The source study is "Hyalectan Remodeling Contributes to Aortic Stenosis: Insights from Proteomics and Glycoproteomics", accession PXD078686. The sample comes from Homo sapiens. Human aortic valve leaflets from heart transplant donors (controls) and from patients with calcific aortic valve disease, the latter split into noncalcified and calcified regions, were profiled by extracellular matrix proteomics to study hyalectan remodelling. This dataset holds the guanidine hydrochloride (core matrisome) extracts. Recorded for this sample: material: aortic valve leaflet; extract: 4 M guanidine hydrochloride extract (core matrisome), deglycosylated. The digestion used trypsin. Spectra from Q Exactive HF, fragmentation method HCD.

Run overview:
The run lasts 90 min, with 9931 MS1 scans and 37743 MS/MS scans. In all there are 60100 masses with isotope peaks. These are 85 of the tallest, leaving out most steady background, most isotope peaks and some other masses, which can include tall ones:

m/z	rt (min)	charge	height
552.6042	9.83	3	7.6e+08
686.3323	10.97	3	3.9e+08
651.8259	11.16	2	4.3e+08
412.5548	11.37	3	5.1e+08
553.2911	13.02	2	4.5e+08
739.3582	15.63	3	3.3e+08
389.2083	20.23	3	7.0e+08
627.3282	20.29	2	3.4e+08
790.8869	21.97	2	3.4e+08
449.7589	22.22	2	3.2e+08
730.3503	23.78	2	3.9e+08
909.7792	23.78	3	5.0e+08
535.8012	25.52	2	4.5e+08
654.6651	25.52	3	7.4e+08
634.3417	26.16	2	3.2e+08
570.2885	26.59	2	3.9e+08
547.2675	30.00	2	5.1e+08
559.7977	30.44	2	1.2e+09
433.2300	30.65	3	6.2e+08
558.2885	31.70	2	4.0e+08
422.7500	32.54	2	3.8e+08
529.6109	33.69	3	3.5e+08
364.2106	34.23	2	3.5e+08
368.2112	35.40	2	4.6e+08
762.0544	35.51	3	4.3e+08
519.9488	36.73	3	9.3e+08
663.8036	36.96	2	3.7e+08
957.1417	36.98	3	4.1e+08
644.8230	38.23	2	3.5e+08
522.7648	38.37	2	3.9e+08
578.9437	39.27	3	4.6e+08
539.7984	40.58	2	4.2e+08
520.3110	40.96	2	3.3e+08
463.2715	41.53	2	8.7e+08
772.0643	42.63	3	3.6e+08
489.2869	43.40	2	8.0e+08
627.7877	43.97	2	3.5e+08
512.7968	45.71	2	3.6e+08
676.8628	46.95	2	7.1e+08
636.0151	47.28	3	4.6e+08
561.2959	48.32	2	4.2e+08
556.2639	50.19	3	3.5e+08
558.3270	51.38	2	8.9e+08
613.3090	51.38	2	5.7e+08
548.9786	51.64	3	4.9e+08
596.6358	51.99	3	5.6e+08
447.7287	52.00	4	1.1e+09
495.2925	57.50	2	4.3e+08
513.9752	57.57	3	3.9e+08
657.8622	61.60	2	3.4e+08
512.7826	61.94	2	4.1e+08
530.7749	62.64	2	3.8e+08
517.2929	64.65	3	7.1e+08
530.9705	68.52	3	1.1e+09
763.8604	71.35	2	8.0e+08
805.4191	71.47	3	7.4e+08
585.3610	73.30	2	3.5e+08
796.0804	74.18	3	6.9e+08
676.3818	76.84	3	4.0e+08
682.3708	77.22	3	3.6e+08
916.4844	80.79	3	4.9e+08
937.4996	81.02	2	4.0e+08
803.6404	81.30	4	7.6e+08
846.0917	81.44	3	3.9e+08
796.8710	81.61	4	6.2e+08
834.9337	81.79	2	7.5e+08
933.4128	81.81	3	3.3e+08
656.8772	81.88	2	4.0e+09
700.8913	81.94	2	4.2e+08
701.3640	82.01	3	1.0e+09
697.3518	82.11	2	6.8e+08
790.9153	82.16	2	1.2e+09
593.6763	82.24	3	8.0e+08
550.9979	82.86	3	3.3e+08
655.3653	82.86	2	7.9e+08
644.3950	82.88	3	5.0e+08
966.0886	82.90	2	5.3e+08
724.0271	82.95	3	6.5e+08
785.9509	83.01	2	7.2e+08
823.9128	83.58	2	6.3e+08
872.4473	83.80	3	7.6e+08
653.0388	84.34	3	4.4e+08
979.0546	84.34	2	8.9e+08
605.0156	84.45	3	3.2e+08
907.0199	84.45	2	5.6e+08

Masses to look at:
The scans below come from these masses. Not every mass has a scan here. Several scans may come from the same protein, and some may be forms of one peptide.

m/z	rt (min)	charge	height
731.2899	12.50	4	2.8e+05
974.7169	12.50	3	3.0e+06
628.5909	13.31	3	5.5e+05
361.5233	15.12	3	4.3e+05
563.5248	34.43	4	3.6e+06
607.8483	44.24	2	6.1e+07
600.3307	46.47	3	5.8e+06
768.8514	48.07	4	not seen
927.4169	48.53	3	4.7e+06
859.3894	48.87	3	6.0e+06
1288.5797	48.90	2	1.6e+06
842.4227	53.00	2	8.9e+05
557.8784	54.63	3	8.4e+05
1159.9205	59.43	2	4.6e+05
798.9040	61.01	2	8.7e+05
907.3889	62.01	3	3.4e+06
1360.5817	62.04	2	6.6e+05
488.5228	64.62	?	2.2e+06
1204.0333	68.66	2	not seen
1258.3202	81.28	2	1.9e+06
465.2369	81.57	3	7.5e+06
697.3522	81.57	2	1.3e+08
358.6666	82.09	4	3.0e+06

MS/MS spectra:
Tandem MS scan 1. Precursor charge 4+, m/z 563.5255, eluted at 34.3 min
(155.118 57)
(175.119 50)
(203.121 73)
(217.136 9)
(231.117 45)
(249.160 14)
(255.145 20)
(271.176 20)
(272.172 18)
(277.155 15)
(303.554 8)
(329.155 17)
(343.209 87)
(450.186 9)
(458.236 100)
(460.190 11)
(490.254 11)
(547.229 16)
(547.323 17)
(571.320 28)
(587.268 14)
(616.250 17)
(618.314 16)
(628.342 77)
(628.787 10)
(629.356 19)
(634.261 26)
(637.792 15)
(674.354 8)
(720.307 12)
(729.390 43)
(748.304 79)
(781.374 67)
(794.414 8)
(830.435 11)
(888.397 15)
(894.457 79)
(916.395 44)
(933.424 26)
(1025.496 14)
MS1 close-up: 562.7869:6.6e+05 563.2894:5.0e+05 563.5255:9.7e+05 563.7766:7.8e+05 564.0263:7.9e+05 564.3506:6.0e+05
Ion assignments:
ion	m/z
y1	175.12
y2-NH3	255.15
y2	272.17
y5-H2O++	277.16
b3	329.16
y3	343.21
b9-NH3++	450.19
y4	458.24
b5	547.23
y5	571.32
b11++	587.27
b6-H2O	616.25
y6	628.34
b12-H2O++	628.79
b6	634.26
b12++	637.79
int(PAKETF)	674.35
a7	720.31
y7	729.39
b7	748.30
y8	830.44
a9	888.40
b9	916.40
Rank 1: RGDMSSNPAKETFTTGLDAPR (0.99)
Probably mixed in: VMIYQDEVK/2 at m/z 562.79, with b2 231.12, y4 490.25, y5 618.31, y6 781.37, y7 894.46, y8 1025.50

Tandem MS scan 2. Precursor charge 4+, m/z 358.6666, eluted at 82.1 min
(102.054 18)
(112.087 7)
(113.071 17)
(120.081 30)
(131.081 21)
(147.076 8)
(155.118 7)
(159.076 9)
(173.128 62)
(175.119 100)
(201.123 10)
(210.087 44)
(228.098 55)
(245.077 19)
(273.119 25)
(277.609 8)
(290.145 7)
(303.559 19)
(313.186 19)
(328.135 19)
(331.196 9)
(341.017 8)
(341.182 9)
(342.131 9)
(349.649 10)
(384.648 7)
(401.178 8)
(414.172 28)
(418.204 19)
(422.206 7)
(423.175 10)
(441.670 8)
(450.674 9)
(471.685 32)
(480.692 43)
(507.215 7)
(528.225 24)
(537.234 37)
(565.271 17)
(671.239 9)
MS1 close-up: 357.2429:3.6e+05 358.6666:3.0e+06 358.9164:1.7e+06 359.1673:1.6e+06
Ion assignments:
ion	m/z
Imm-R-NH3	112.09
Imm-F	120.08
a2	131.08
b2	159.08
int(SI-CO)	173.13
y1	175.12
int(SI)	201.12
b3-H2O	228.10
y2-NH3	273.12
y2	290.15
b4-H2O	341.18
y3-NH3	401.18
y6-H2O++	414.17
y3	418.20
y6++	423.18
y7-H2O++	471.69
y7++	480.69
y8-H2O++	528.23
y8++	537.23
y4	565.27
Rank 1: ASSIIDELFQDR and a calcium ion in place of two protons (+37.947 Da), position not fixed by the fragments (0.90)

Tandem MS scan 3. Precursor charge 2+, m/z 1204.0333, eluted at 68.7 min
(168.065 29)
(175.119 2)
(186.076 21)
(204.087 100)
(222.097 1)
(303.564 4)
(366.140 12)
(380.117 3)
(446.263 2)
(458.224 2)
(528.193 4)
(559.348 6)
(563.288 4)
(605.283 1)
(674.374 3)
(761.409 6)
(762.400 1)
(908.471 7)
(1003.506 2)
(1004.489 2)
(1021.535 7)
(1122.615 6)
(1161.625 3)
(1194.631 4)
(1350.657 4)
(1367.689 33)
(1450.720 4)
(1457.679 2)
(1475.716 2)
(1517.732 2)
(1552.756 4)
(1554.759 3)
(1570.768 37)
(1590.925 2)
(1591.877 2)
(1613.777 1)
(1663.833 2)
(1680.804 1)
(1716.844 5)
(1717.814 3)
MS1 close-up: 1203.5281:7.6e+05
Ion assignments:
ion	m/z
ox HexNAc-2H2O	168.07
ox HexNAc-H2O	186.08
ox HexNAc	204.09
ox HexHexNAc	366.14
y4	446.26
ox Hex2HexNAc	528.19
y5	559.35
y6	674.37
y7	761.41
y8	908.47
b9-H2O	1003.51
b9-NH3	1004.49
y10	1122.62
Y0	1367.69
Y1	1570.77
Y1+Fuc	1716.84
Rank 1: N(HexNAc2Hex3Fuc1)MTLFSDLVAEK with an M+1 precursor (0.90)

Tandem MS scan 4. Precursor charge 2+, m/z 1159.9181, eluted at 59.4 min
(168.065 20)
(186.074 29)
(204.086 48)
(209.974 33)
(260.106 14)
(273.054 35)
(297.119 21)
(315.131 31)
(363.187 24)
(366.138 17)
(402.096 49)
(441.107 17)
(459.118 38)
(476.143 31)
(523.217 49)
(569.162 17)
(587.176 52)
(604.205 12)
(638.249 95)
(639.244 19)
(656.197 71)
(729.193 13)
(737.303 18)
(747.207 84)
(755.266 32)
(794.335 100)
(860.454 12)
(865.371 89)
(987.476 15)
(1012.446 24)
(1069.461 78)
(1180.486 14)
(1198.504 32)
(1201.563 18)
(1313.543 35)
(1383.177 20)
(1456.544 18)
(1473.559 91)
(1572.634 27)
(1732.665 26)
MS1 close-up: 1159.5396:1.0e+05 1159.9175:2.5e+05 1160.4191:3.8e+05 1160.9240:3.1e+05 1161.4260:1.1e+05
Ion assignments:
ion	m/z
int(C(cam)V)	260.11
b2	273.05
int(EGQ-H2O)	297.12
int(EGQ)	315.13
y3	363.19
b3	402.10
b4-H2O	441.11
b4	459.12
y4	523.22
b5-H2O	569.16
b5	587.18
y5	638.25
b6-H2O	729.19
b6	747.21
y7	794.34
y8	865.37
y9	1012.45
y10	1069.46
y11-H2O	1180.49
y11	1198.50
y13-NH3	1456.54
y13	1473.56
y14	1572.63
y15	1732.67
Rank 1: C(pyrocam)EEGQC(cam)VC(cam)DEGFAGVDC(cam)SEK (0.75)

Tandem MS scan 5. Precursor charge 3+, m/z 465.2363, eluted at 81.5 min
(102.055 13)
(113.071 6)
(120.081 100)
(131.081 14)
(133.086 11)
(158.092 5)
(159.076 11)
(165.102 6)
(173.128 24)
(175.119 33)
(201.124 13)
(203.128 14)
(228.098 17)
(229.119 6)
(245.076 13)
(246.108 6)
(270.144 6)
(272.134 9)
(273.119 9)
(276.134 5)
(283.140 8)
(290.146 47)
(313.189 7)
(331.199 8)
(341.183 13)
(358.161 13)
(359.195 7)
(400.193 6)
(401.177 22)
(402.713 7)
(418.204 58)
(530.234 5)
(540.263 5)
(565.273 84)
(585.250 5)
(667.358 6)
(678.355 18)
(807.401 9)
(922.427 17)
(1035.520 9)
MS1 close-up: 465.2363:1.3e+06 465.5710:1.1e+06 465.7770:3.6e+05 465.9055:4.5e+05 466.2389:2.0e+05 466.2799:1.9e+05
Relative to scan 2, the neutral mass is about 37.95 Da lighter. Recurring here: that scan's b2, y1, y2, y3 and y4.
Ion assignments:
ion	m/z
Imm-E	102.06
Imm-F	120.08
a2	131.08
y1-NH3	158.09
b2	159.08
int(SI-CO)	173.13
y1	175.12
int(SI)	201.12
b3-H2O	228.10
int(ID)	229.12
int(DE)	245.08
b3	246.11
y2-H2O	272.13
y2-NH3	273.12
int(FQ)	276.13
y4++	283.14
y2	290.15
a4	331.20
b4-H2O	341.18
int(IDE)	358.16
b4	359.20
y3-H2O	400.19
y3-NH3	401.18
y3	418.20
y4	565.27
y5	678.36
y6	807.40
y7	922.43
y8	1035.52
Rank 1: ASSIIDELFQDR (0.99)

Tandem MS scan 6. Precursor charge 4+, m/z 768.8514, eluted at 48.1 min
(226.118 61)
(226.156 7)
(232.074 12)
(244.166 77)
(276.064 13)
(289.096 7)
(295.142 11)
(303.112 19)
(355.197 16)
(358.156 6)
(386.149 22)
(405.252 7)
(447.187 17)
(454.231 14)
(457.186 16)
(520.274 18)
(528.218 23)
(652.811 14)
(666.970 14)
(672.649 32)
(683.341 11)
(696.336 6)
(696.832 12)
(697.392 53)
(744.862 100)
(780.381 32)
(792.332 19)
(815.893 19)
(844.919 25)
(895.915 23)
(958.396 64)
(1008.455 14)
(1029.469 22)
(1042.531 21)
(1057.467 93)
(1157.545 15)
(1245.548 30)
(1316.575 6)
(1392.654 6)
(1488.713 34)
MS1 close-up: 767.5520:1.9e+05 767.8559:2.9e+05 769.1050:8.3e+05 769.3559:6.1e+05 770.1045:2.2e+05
Ion assignments:
ion	m/z
int(PQ)	226.12
y2-H2O	226.16
int(C(cam)A)	232.07
y2	244.17
int(C(cam)D)	276.06
int(QC(cam))	289.10
int(C(cam)AA)	303.11
y3-H2O	355.20
int(PQC(cam))	386.15
b3	405.25
int(PSFD)	447.19
int(PQVE)	454.23
int(PQC(cam)A)	457.19
b4	520.27
y11++	652.81
y18+++	672.65
b5	683.34
y12++	696.34
y6	697.39
y13++	744.86
y14++	780.38
y15++	815.89
y16++	895.92
b7	958.40
a8	1029.47
y9	1042.53
b8	1057.47
y13	1488.71
Rank 1: KLYDYC(cam)DVPQC(cam)AAPSFDC(cam)GKPQVEPK (0.99)

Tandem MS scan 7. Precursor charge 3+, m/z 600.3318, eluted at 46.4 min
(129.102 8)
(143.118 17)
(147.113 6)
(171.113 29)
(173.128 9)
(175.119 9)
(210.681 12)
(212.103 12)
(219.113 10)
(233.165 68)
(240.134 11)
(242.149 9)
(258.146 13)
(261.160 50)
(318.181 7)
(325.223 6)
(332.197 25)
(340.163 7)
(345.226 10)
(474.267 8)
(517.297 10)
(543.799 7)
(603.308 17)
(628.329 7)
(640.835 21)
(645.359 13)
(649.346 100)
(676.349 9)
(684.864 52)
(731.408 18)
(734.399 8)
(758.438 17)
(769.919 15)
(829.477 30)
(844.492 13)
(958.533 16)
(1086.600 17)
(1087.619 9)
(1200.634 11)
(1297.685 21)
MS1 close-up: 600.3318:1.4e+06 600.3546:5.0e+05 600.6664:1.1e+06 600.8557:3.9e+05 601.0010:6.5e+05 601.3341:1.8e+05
Ion assignments:
ion	m/z
int(AV-CO)	143.12
int(AV)	171.11
y1	175.12
int(PN)	212.10
int(FA)	219.11
a2	233.17
int(KE-H2O)	240.13
int(AVA)	242.15
int(KE)	258.15
b2	261.16
int(FAV)	318.18
b3	332.20
int(PNQ)	340.16
y3	345.23
y4	474.27
y9++	543.80
y5	603.31
y11-NH3++	640.84
y11++	649.35
y12-NH3++	676.35
y12++	684.86
y6	731.41
y13++	734.40
y14++	769.92
y7	844.49
y8	958.53
y9	1086.60
y10	1200.63
y11	1297.69
Rank 1: LFAVAPNQNLKEQ(deam)GLR (0.99)

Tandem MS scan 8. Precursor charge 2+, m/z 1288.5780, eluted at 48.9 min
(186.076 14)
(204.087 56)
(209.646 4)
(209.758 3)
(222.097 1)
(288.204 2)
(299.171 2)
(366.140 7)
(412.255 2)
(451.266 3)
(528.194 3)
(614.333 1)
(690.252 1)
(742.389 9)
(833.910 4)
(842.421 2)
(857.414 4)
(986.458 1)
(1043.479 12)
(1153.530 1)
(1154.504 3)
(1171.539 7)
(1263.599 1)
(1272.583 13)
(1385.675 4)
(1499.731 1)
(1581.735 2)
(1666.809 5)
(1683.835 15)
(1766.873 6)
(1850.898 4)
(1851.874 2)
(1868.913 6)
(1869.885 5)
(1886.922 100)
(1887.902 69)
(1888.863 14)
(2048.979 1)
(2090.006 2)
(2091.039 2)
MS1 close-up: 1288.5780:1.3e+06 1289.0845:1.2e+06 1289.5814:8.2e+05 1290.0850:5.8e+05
Ion assignments:
ion	m/z
ox HexNAc-H2O	186.08
ox HexNAc	204.09
y2	288.20
b3	299.17
ox HexHexNAc	366.14
b4	412.26
y3	451.27
ox Hex2HexNAc	528.19
y4	614.33
y5	742.39
Y0++	842.42
y6	857.41
y7	986.46
y8	1043.48
y9-H2O	1153.53
y9-NH3	1154.50
y9	1171.54
y10	1272.58
y11	1385.68
Y0	1683.84
Y1	1886.92
Y2	2090.01
Rank 1: LAN(HexNAc2Hex3)LTQGEDQYYLR (0.90)

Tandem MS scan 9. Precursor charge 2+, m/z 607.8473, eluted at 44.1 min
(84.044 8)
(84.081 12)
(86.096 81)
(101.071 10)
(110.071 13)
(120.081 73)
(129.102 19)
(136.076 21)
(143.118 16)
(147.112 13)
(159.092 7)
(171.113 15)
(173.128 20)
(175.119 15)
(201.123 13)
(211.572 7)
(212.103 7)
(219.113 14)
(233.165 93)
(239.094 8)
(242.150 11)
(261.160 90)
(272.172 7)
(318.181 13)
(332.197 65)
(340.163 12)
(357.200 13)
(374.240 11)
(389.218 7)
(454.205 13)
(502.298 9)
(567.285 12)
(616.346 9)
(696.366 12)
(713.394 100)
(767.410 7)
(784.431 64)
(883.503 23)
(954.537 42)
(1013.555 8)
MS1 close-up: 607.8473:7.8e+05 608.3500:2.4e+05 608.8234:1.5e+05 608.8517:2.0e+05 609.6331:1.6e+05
Relative to scan 7, the neutral mass is about 584.29 Da lighter. Shared peaks include that scan's b2 and b3. Shifted by that mass, divided by the ion's charge: that scan's y6 to 147.11 (y1 here), y8 to 374.24 (y3 here), y10 to 616.35 (y5 here), y11++ to 357.20 (y6++ here).
Ion assignments:
ion	m/z
Imm-Q-NH3	84.04
Imm-K-NH3	84.08
Imm-L/I	86.10
Imm-Q	101.07
Imm-F	120.08
y1-H2O	129.10
int(AV-CO)	143.12
y1	147.11
int(AV)	171.11
int(PN)	212.10
int(FA)	219.11
a2	233.17
int(AVA)	242.15
b2	261.16
int(FAV)	318.18
b3	332.20
int(PNQ)	340.16
y6++	357.20
y3	374.24
int(FAVA)	389.22
int(PNQN)	454.21
b5	502.30
int(PNQNL)	567.29
y5	616.35
b7-NH3	696.37
b7	713.39
y7-NH3	767.41
y7	784.43
y8	883.50
y9	954.54
Rank 1: LFAVAPNQNLK (0.99)

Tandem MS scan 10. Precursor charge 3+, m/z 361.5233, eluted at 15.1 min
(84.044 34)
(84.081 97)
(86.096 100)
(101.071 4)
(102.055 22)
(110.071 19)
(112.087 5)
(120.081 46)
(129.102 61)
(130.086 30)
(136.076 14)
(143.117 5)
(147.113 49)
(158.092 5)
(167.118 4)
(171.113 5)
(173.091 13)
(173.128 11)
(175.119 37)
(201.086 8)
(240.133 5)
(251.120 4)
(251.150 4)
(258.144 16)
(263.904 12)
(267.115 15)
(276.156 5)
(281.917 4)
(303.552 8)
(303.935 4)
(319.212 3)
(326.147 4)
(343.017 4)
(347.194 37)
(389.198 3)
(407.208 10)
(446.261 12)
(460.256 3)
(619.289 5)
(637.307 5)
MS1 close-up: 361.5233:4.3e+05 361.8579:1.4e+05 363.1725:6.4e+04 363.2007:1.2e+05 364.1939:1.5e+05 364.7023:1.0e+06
Ion assignments:
ion	m/z
Imm-E-H2O	84.04
Imm-K-NH3	84.08
Imm-E	102.06
Imm-F	120.08
y1-H2O	129.10
y1-NH3	130.09
y1	147.11
y2-H2O	258.14
y2	276.16
y3	347.19
b3-H2O	389.20
b3	407.21
y4	446.26
b5-H2O	619.29
b5	637.31
Rank 1: KFMETVAEK (0.99)

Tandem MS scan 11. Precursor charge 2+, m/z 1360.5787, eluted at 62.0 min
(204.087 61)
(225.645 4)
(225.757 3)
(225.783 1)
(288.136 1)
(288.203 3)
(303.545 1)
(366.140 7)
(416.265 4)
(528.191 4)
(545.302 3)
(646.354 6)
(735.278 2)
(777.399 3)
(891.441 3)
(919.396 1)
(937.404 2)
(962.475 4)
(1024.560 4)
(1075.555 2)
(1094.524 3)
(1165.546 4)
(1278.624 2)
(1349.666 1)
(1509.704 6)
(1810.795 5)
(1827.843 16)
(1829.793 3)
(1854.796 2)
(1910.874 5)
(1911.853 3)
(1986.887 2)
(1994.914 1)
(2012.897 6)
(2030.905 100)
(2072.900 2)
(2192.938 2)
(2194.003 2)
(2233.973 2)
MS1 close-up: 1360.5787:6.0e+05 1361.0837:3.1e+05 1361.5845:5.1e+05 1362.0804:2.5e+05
Ion assignments:
ion	m/z
ox HexNAc	204.09
b3-H2O	288.14
y2	288.20
ox HexHexNAc	366.14
y3	416.27
ox Hex2HexNAc	528.19
y4	545.30
y5	646.35
b7-H2O	735.28
y6	777.40
y7	891.44
b9-H2O	919.40
b9	937.40
y8	962.48
y9	1075.56
Y0	1827.84
Y1	2030.91
Y2	2233.97
Rank 1: GTFTDC(cam)ALAN(HexNAc2Hex3)MTEQIR (0.90)

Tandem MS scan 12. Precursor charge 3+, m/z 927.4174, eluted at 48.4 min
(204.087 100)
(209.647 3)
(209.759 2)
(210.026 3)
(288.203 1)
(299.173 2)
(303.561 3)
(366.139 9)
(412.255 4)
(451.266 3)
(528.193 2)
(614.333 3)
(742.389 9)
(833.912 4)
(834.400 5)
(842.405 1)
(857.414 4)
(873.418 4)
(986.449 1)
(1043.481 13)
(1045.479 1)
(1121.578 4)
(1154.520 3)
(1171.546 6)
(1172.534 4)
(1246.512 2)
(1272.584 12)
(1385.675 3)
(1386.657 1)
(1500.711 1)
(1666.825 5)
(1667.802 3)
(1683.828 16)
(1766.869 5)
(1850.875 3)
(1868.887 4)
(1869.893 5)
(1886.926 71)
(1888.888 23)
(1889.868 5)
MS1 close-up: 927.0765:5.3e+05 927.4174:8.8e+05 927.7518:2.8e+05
Ion assignments:
ion	m/z
ox HexNAc	204.09
y2	288.20
b3	299.17
ox HexHexNAc	366.14
b4	412.26
y3	451.27
ox Hex2HexNAc	528.19
y4	614.33
y5	742.39
y6	857.41
y7	986.45
y8	1043.48
y9-NH3	1154.52
y9	1171.55
y10	1272.58
y11	1385.68
Y0	1683.83
Y1	1886.93
Rank 1: LAN(HexNAc3Hex3)LTQGEDQYYLR with an M+1 precursor (0.90)

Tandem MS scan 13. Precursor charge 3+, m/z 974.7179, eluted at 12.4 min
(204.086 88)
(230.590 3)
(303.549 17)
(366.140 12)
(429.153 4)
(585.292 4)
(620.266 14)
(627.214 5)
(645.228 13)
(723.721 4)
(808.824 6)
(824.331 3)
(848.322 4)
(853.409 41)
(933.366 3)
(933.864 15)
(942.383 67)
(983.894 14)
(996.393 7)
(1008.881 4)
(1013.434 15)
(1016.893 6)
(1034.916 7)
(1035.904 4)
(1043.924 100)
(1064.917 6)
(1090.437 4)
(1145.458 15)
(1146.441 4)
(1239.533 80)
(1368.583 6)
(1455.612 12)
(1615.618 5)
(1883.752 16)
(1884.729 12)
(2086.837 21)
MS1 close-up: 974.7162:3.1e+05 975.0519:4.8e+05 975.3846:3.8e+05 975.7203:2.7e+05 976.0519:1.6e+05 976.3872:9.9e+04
Ion assignments:
ion	m/z
ox HexNAc	204.09
ox HexHexNAc	366.14
b4	429.15
y4	585.29
y10++	620.27
b6-H2O	627.21
b6	645.23
y7	853.41
Y0++	942.38
y8	1013.43
Y1++	1043.92
Y2++	1145.46
y10	1239.53
y11	1368.58
y12	1455.61
y13	1615.62
Y0	1883.75
Y1	2086.84
Rank 1: GPNC(cam)SEPEC(cam)PGNC(cam)HLR with an N-glycan of about 1038 Da, composition not settled (0.90)

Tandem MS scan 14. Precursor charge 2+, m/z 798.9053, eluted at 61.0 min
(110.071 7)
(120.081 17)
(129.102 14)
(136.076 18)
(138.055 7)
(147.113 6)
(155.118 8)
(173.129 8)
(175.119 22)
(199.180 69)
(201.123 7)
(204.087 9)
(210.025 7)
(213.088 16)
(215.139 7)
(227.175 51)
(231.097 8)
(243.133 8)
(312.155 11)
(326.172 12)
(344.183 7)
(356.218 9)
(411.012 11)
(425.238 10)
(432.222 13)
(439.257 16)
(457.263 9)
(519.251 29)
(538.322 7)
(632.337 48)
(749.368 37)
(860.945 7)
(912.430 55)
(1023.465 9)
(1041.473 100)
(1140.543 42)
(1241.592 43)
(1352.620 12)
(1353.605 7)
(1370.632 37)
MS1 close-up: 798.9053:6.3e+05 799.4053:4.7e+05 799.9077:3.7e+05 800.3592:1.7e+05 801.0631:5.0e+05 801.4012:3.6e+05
Ion assignments:
ion	m/z
Imm-Y	136.08
y1	175.12
a2	199.18
b2	227.18
int(LET-H2O)	326.17
int(LET)	344.18
b3	356.22
y4	432.22
b4-H2O	439.26
b4	457.26
y5	519.25
b5-H2O	538.32
y6	632.34
Rank 1: LLETVEYN(deam)ISGAER with an M+2 precursor (0.90)

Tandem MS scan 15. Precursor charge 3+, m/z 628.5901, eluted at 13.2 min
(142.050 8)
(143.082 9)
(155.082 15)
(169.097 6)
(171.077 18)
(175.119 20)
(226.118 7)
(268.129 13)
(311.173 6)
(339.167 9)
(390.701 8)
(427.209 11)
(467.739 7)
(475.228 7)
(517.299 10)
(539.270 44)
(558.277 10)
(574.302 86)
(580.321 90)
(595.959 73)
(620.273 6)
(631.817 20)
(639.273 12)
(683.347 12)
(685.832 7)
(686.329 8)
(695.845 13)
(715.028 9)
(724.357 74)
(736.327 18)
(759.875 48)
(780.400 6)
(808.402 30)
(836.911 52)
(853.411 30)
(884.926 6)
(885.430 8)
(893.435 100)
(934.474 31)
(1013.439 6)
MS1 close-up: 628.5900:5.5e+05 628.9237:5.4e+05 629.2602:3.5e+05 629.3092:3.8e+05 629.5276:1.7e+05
Ion assignments:
ion	m/z
b2	155.08
y1	175.12
y7++	427.21
y10++	620.27
y7	853.41
y8	1013.44
Rank 1: GPNC(cam)SEPEC(cam)PGNC(cam)HLR (0.90)

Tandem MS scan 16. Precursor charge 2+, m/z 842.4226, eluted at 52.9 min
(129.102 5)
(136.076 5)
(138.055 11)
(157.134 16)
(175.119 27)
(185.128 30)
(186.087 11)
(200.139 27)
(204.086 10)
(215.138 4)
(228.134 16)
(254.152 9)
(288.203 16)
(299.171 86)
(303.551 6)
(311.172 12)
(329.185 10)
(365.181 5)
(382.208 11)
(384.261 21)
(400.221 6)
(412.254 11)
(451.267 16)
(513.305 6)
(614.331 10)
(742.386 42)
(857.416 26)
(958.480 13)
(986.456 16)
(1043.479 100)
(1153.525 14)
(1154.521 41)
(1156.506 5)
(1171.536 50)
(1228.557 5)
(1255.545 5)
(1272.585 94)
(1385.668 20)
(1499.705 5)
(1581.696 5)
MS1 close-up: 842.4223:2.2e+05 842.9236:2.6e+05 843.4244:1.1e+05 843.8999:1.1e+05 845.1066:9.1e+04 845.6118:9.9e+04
Ion assignments:
ion	m/z
Imm-Y	136.08
a2	157.13
y1	175.12
b2	185.13
int(AN)	186.09
int(NL-CO)	200.14
int(LT)	215.14
int(NL)	228.13
y2	288.20
b3	299.17
int(NLT-H2O)	311.17
int(NLT)	329.19
a4	384.26
int(ANLT)	400.22
b4	412.25
y3	451.27
b5	513.31
y4	614.33
y5	742.39
y6	857.42
y7	986.46
y8	1043.48
y9-H2O	1153.53
y9	1171.54
y10	1272.59
y11	1385.67
y12	1499.71
Rank 1: LANLTQGEDQYYLR (0.99)

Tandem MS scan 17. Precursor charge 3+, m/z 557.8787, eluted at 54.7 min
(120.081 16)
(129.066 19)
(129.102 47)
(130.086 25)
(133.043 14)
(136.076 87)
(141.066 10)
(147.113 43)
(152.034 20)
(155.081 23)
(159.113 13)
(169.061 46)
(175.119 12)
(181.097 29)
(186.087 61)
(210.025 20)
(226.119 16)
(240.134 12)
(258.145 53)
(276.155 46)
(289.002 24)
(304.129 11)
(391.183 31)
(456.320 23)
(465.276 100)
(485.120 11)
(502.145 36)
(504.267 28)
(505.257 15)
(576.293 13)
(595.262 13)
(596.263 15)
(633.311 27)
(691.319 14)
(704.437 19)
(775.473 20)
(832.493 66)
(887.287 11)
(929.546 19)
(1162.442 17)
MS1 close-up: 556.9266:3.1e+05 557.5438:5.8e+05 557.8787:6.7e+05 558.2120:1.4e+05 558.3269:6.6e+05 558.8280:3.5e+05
Ion assignments: nothing assigned
Rank 1: no peptide assigned

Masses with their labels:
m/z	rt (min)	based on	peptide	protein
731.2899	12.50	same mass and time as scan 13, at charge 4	GPNC(cam)SEPEC(cam)PGNC(cam)HLR, glycosylated (about 1038 Da of glycan, composition uncertain)	TNC
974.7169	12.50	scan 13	GPNC(cam)SEPEC(cam)PGNC(cam)HLR with an N-glycan of about 1038 Da, composition not settled	TNC
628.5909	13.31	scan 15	GPNC(cam)SEPEC(cam)PGNC(cam)HLR	TNC
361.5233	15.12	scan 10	KFMETVAEK	CLU
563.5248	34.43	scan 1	RGDMSSNPAKETFTTGLDAPR	TNC
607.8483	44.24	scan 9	LFAVAPNQNLK	COL6A2
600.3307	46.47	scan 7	LFAVAPNQNLKEQ(deam)GLR	COL6A2
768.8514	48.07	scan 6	KLYDYC(cam)DVPQC(cam)AAPSFDC(cam)GKPQVEPK	PLG
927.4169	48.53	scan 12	LAN(HexNAc3Hex3)LTQGEDQYYLR with an M+1 precursor	CLU
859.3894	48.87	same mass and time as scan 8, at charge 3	LAN(HexNAc2Hex3)LTQGEDQYYLR	CLU
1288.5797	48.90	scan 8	LAN(HexNAc2Hex3)LTQGEDQYYLR	CLU
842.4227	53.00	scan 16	LANLTQGEDQYYLR	CLU
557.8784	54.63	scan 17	unknown	-
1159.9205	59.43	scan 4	C(pyrocam)EEGQC(cam)VC(cam)DEGFAGVDC(cam)SEK (uncertain)	TNC, if the peptide is right
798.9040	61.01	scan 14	LLETVEYN(deam)ISGAER with an M+2 precursor	TNC
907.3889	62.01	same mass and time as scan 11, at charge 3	GTFTDC(cam)ALAN(HexNAc2Hex3)MTEQIR	COL6A2
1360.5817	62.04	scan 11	GTFTDC(cam)ALAN(HexNAc2Hex3)MTEQIR	COL6A2
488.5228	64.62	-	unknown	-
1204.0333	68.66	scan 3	N(HexNAc2Hex3Fuc1)MTLFSDLVAEK with an M+1 precursor	COL6A2
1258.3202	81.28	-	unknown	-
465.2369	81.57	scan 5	ASSIIDELFQDR	CLU
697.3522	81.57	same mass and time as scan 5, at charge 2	ASSIIDELFQDR	CLU
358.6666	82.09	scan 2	ASSIIDELFQDR with a calcium ion in place of two protons (+37.947 Da); the site is not settled	CLU

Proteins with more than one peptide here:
- Scans 1, 13, 14 and 15: 3 peptides of Tenascin (TNC, P24821). These scans cover residues 182-197, 877-897 and 1478-1491 of its 2201 residues. Scan 4 may belong here too.
- Scans 2, 5, 8, 10, 12 and 16: 3 peptides of Clusterin (CLU, P10909). These scans cover residues 183-194, 372-385 and 429-437 of its 449 residues.
- Scans 3, 7, 9 and 11: 4 peptides of Collagen alpha-2(VI) chain (COL6A2, P12110). These scans cover residues 131-146, 187-202 and 785-796 of its 1019 residues.